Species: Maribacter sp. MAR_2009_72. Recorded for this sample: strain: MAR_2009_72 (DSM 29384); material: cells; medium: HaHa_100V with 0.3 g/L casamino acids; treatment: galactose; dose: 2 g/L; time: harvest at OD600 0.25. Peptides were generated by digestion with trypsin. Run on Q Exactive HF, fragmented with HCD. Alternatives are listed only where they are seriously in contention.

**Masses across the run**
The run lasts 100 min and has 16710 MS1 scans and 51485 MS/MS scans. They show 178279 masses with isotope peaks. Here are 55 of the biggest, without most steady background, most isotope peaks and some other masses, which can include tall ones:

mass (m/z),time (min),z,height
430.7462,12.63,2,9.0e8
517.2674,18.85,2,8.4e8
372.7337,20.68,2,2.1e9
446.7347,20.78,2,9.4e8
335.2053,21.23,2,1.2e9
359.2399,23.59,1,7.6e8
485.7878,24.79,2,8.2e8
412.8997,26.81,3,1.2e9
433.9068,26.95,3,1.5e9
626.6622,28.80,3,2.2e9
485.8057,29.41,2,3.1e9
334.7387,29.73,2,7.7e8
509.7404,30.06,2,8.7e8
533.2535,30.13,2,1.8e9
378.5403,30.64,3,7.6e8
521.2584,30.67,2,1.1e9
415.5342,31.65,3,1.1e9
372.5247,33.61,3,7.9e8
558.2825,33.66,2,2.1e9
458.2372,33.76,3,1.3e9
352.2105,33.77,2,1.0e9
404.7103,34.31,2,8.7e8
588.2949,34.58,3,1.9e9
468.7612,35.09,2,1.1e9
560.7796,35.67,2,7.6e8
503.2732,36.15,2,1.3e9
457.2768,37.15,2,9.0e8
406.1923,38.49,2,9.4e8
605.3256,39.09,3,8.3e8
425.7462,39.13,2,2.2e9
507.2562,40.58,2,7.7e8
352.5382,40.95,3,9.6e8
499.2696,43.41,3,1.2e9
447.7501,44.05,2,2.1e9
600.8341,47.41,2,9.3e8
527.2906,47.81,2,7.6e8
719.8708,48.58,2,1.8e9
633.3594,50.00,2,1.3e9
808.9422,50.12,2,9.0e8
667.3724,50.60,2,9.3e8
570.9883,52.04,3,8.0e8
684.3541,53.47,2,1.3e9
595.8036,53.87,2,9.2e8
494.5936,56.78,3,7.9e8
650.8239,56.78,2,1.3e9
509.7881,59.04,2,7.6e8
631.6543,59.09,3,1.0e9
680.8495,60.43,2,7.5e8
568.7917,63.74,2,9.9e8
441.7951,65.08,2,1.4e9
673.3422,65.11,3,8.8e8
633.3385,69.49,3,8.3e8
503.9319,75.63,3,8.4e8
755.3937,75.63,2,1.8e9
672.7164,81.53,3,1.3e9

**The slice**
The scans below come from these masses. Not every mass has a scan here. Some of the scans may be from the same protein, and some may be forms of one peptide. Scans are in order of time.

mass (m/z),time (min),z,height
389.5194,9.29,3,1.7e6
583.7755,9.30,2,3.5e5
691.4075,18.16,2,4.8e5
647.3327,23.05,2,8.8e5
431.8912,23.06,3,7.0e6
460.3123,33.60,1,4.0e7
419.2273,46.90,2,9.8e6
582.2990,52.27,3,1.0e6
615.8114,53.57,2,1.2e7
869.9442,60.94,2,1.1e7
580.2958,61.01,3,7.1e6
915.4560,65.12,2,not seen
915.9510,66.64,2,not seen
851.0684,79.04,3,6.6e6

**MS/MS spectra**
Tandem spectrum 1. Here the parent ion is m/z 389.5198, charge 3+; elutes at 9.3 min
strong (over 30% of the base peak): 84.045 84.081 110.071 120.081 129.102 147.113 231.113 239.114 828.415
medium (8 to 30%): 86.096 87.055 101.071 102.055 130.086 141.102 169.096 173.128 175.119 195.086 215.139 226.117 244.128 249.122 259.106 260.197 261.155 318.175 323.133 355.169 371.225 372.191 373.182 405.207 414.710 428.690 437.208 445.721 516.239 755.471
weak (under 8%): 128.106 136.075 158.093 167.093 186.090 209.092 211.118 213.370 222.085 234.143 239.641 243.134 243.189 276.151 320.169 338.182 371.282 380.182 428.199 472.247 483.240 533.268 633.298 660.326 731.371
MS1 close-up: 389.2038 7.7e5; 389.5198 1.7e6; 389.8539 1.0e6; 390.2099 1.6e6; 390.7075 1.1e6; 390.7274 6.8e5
Candidate: EFNDKQSGNK
Est. probability: 99%
Peak assignments:
* 129.102 = y1-H2O
* 84.081 = imm K-NH3
* 147.113 = y1
* 120.081 = imm F
* 84.045 = imm E-H2O
* 130.086 = y1-NH3
* 405.207 = y4
* 445.721 = y8++
* 516.239 = y5-NH3
* 87.055 = imm N
* 259.106 = b2-H2O
* 318.175 = y3
* 249.122 = a2
* 101.071 = imm Q
* 437.208 = y8-NH3++
* 244.128 = y2-NH3
* 102.055 = a1
* 261.155 = y2
* 380.182 = y7-NH3++
* 533.268 = y5

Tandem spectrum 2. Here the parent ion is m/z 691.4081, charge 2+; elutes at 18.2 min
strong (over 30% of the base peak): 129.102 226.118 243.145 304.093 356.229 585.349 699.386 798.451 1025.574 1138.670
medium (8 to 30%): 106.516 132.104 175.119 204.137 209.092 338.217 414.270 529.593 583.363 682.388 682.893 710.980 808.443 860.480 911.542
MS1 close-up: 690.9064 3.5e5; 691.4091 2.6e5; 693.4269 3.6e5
Candidate: NKINLVNPANKR via the M+1 peak
Est. probability: 99%
Peak assignments:
* 1025.574 = y9
* 699.386 = y6
* 243.145 = b2
* 1138.670 = y10
* 226.118 = b2-NH3
* 798.451 = y7
* 356.229 = b3
* 585.349 = y5
* 175.119 = y1
* 682.893 = parent-NH3++ M+1
* 682.388 = parent-NH3++
* 338.217 = b3-H2O
* 911.542 = y8
* 583.363 = b5

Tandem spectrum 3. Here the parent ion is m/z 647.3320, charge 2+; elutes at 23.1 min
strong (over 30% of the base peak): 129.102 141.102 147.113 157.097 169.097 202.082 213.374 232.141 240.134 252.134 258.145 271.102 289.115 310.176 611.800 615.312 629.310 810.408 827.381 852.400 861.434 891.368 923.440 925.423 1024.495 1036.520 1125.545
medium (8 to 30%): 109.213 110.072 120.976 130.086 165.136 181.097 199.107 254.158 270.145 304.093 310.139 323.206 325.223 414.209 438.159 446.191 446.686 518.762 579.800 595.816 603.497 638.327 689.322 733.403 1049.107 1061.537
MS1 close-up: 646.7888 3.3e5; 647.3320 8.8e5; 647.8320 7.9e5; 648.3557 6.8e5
Candidate: VGTLAYNQHYK
Est. probability: 99%
Peak assignments:
* 129.102 = a2
* 923.440 = y7
* 852.400 = y6
* 147.113 = y1
* 240.134 = b3-H2O
* 258.145 = b3
* 1036.520 = y8
* 157.097 = b2
* 310.176 = y2
* 638.327 = parent-H2O++
* 110.072 = imm H
* 130.086 = y1-NH3
* 518.762 = y8++

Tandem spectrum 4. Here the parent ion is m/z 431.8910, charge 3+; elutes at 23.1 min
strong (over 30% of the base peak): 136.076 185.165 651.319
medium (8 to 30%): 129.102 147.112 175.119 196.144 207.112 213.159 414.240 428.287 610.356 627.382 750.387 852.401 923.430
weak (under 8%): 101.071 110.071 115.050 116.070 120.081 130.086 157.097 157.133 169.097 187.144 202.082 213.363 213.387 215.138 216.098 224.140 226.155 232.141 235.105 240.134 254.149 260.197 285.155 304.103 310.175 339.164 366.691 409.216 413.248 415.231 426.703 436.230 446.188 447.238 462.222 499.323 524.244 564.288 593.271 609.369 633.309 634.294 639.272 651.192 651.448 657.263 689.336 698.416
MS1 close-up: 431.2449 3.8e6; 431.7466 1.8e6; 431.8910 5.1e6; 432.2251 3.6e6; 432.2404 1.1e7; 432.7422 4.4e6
Same neutral mass as scan 3, at another charge and at about the same time. Shared peaks include scan 3's b2, y1, y2, y6 and y7.
Candidate: VGTLAYNQHYK
Est. probability: 99%
Peak assignments:
* 136.076 = imm Y
* 129.102 = a2
* 147.112 = y1
* 923.430 = y7
* 852.401 = y6
* 101.071 = imm Q
* 689.336 = y5
* 130.086 = y1-NH3
* 110.071 = imm H
* 157.097 = b2
* 310.175 = y2
* 447.238 = y3
* 240.134 = b3-H2O
* 426.703 = y6++
* 462.222 = y7++
Probably co-isolated: YAQAPALK (2+), giving b2 235.105, y2 260.197, y4 428.287, y5 499.323, y6 627.382, y7 698.416

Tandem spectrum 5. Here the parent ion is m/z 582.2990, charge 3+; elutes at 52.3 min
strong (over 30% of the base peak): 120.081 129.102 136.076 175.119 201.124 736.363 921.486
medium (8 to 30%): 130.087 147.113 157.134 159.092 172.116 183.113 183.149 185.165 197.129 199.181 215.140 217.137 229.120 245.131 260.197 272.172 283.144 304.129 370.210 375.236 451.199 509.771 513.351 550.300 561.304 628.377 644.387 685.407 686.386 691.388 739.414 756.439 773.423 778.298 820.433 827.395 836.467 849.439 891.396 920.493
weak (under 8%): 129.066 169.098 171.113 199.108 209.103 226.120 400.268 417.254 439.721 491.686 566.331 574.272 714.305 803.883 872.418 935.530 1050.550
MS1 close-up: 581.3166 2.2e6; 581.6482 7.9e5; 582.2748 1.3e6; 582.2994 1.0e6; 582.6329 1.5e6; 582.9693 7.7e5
Candidate: ESHKELTALGEDIFR
Est. probability: 80%
Peak assignments:
* 120.081 = imm F
* 736.363 = y6
* 175.119 = y1
* 920.493 = y8
* 550.300 = y4
* 439.721 = b8-H2O++

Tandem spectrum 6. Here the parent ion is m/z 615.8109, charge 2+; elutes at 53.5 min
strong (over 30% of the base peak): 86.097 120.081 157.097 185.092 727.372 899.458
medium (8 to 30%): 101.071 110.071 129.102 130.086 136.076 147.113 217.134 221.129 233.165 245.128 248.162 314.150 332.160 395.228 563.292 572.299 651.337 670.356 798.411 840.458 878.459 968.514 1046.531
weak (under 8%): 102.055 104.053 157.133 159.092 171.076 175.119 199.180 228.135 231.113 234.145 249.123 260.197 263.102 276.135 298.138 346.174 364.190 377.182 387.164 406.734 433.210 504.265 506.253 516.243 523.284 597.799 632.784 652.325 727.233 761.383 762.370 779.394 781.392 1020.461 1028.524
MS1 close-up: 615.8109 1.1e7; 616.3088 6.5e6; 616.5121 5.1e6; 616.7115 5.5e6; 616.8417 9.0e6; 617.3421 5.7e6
Candidate: SPFTQFQFTK
Est. probability: 99%
Peak assignments:
* 120.081 = imm F
* 157.097 = a2
* 899.458 = y7
* 185.092 = b2
* 129.102 = y1-H2O
* 221.129 = internal-FT-CO
* 1046.531 = y8
* 101.071 = imm Q
* 147.113 = y1
* 670.356 = y5
* 217.134 = internal-PF-CO
* 395.228 = y3
* 798.411 = y6
* 248.162 = y2
* 130.086 = y1-NH3
* 572.299 = y9++
* 563.292 = y9-H2O++
* 245.128 = internal-PF
* 314.150 = b3-H2O
* 332.160 = b3
* 249.123 = internal-FT
* 276.135 = internal-QF
* 781.392 = y6-NH3
* 506.253 = y4-NH3
* 523.284 = y4
* 1028.524 = y8-H2O
* 377.182 = internal-FTQ
* 231.113 = internal-FT-H2O
* 433.210 = b4
* 346.174 = internal-PFT

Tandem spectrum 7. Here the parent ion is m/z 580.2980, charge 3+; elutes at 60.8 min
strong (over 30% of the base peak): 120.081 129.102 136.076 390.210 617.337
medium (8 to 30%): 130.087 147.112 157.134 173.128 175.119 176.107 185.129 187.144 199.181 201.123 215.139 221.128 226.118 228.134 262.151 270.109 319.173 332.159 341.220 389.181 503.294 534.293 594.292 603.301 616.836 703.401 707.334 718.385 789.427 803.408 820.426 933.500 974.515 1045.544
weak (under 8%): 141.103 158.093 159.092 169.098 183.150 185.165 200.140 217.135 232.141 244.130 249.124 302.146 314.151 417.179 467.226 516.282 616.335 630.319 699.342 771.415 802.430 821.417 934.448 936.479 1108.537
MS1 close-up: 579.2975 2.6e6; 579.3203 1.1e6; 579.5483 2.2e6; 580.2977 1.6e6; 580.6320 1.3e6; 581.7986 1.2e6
Candidate: FTTLAPGDFATNIASGR
Est. probability: 99%
Peak assignments:
* 120.081 = imm F
* 390.210 = y4
* 617.337 = y6
* 718.385 = y7
* 228.134 = internal-NI
* 503.294 = y5
* 270.109 = internal-PGD
* 319.173 = y3
* 175.119 = y1
* 157.134 = internal-LA-CO
* 789.427 = y8
* 221.128 = a2
* 215.139 = internal-TL
* 187.144 = internal-TL-CO
* 185.129 = internal-LA
* 226.118 = internal-APG
* 332.159 = b3-H2O
* 594.292 = y12-H2O++
* 603.301 = y12++
* 534.293 = b5
* 249.124 = b2
* 1108.537 = y11
* 200.140 = internal-NI-CO
* 516.282 = b5-H2O
* 771.415 = y8-H2O
* 169.098 = internal-AP
* 302.146 = y3-NH3
* 417.179 = internal-PGDF
* 141.103 = internal-AP-CO
* 232.141 = y2
* 158.093 = y1-NH3

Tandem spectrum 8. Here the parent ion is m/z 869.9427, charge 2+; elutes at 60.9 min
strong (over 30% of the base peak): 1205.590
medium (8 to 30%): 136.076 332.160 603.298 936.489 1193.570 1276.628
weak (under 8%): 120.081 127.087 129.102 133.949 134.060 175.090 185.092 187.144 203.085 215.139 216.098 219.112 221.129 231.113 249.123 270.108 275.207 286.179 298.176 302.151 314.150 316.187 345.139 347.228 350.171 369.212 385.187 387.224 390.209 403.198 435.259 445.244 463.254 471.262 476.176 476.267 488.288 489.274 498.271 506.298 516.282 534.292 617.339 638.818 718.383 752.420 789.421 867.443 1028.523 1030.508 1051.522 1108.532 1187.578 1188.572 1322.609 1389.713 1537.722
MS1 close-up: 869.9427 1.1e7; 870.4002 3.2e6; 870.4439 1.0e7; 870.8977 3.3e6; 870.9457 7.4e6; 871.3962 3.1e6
The same neutral mass as scan 7, at another charge and at about the same time. The peaks in common include scan 7's b2, b5, y4, y6, y7, y8, y11 and y12++.
Candidate: FTTLAPGDFATNIASGR
Est. probability: 99%
Peak assignments:
* 1205.590 = y12
* 332.160 = b3-H2O
* 1276.628 = y13
* 936.489 = y9
* 603.298 = y12++
* 120.081 = imm F
* 1108.532 = y11
* 445.244 = b4-H2O
* 387.224 = internal-TTLA
* 215.139 = internal-TL
* 516.282 = b5-H2O
* 298.176 = internal-TTL-H2O
* 231.113 = b2-H2O
* 789.421 = y8
* 350.171 = b3
* 390.209 = y4
* 216.098 = internal-TN
* 435.259 = a4
* 718.383 = y7
* 1188.572 = y12-NH3
* 249.123 = b2
* 270.108 = internal-PGD
* 506.298 = a5
* 187.144 = internal-TL-CO
* 1051.522 = y10
* 316.187 = internal-TTL
* 1187.578 = y12-H2O
* 1389.713 = y14
* 219.112 = internal-FA
* 463.254 = b4
* 534.292 = b5
* 638.818 = y13++
* 617.339 = y6
* 221.129 = a2
Probably co-isolated: AMSQEYYDYLESLK (2+), giving b2 203.085, y3 347.228, y6 752.420, y7 867.443, y8 1030.508, y9 1193.570, y10 1322.609

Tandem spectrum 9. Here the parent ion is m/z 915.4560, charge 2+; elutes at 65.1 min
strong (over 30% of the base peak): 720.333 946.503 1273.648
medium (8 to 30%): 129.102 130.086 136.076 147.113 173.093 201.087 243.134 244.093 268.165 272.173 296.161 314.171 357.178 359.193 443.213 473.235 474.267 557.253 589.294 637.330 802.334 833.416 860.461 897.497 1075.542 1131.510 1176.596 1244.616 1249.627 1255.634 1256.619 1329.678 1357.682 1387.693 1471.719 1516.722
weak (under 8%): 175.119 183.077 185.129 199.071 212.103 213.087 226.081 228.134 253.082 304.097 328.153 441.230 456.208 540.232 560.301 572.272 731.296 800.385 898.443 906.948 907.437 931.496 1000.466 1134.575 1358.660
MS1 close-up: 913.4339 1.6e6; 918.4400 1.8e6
Candidate: EALENPTELLMDNNVK
Est. probability: 99%
Peak assignments:
* 1273.648 = y11
* 720.333 = y6
* 946.503 = y8
* 201.087 = b2
* 833.416 = y7
* 1387.693 = y12
* 129.102 = y1-H2O
* 243.134 = internal-LE
* 589.294 = y5
* 1176.596 = y10
* 1075.542 = y9
* 147.113 = y1
* 314.171 = b3
* 474.267 = y4
* 357.178 = internal-LEN
* 296.161 = b3-H2O
* 244.093 = internal-EN
* 637.330 = y11++
* 1256.619 = y11-NH3
* 443.213 = b4
* 173.093 = a2
* 1516.722 = y13
* 1255.634 = y11-H2O
* 557.253 = b5
* 130.086 = y1-NH3
* 328.153 = internal-PTE
* 906.948 = parent-NH3++
* 226.081 = internal-EN-H2O
* 540.232 = b5-NH3
* 183.077 = b2-H2O
* 572.272 = y5-NH3
* 212.103 = internal-NP
* 185.129 = internal-AL
Probably co-isolated: RSPEWVMNMIINPDK (2+), giving y3 359.193, y4 473.235, b8 1000.466, b9 1131.510, b11 1357.682, b12 1471.719

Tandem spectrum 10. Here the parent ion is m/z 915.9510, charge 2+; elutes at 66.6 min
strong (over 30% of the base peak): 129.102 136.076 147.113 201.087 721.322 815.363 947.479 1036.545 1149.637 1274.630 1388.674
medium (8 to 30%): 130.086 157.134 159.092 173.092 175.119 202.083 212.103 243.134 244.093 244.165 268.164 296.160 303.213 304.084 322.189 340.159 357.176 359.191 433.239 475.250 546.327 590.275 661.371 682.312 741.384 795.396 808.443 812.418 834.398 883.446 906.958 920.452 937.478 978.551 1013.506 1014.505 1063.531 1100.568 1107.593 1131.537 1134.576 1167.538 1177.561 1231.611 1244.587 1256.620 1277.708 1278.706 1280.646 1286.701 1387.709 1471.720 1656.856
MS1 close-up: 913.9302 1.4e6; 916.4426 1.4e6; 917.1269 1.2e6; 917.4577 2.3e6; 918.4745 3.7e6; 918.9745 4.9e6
Compared with scan 9, this peptide measures about 0.99 Da heavier. Recurring here: that scan's b2 and y1. Shifted by that mass: that scan's y4 to 475.250, y5 to 590.275, y6 to 721.322, y7 to 834.398, y8 to 947.479.
Candidate: EALENPTELLMDN(deam)NVK
Est. probability: 50%
Alternatives: EALENPTELLMDNN(deam)VK - 35%
Localization is not certain.
Peak assignments (best match):
* 1274.630 = y11
* 129.102 = y1-H2O
* 201.087 = b2
* 1388.674 = y12
* 147.113 = y1
* 721.322 = y6
* 947.479 = y8
* 834.398 = y7
* 475.250 = y4
* 357.176 = internal-LEN
* 296.160 = b3-H2O
* 590.275 = y5
* 173.092 = a2
* 1256.620 = y11-H2O
* 130.086 = y1-NH3
* 1177.561 = y10

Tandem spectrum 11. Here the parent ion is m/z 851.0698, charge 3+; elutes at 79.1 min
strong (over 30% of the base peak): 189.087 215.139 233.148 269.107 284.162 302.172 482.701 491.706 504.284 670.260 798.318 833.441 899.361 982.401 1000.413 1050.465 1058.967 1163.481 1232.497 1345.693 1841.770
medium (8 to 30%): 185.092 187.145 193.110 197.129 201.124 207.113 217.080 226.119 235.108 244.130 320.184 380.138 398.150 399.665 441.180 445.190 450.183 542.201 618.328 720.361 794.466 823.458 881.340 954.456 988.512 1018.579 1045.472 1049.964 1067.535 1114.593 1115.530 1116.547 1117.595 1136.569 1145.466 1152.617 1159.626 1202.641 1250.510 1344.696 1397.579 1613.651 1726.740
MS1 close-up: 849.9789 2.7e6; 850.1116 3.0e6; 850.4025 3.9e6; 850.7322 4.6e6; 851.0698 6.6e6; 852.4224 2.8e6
Candidate: HMESGQQTTYSFSELDKFISTL via the M+2 peak
Est. probability: 99%
Peak assignments:
* 189.087 = internal-ST
* 233.148 = y2
* 798.318 = b7
* 670.260 = b6
* 491.706 = b9-H2O++
* 982.401 = b9-H2O
* 1000.413 = b9
* 1163.481 = b10
* 899.361 = b8
* 269.107 = b2
* 1058.967 = b18++
* 302.172 = y3-H2O
* 1232.497 = b11-H2O
* 1050.465 = b18-NH3++
* 215.139 = y2-H2O
* 504.284 = internal-LDKF
* 1841.770 = b16
* 1250.510 = b11
* 244.130 = internal-DK
* 320.184 = y3
* 441.180 = b8-H2O++
* 1145.466 = b10-H2O
* 1613.651 = b14
* 823.458 = y7
* 1726.740 = b15
* 399.665 = b7++
* 1049.964 = b18-H2O++
* 1397.579 = b12
* 380.138 = b3-H2O
* 542.201 = b5
* 1067.535 = y19-H2O++
* 207.113 = internal-SF-CO
* 217.080 = internal-ES
* 1152.617 = y10
* 450.183 = b8++
* 398.150 = b3
* 235.108 = internal-SF
* 445.190 = internal-SELD
* 201.124 = internal-IS

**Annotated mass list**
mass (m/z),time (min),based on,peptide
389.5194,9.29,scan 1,EFNDKQSGNK
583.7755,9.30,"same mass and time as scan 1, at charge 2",EFNDKQSGNK
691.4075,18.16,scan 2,NKINLVNPANKR via the M+1 peak
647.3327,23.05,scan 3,VGTLAYNQHYK
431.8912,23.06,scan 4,VGTLAYNQHYK
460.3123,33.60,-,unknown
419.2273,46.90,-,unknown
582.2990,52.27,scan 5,ESHKELTALGEDIFR (uncertain)
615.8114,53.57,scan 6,SPFTQFQFTK
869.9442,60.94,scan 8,FTTLAPGDFATNIASGR
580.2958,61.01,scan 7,FTTLAPGDFATNIASGR
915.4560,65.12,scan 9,EALENPTELLMDNNVK
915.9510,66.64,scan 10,EALENPTELLMDN(deam)NVK (site uncertain)
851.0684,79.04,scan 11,HMESGQQTTYSFSELDKFISTL via the M+2 peak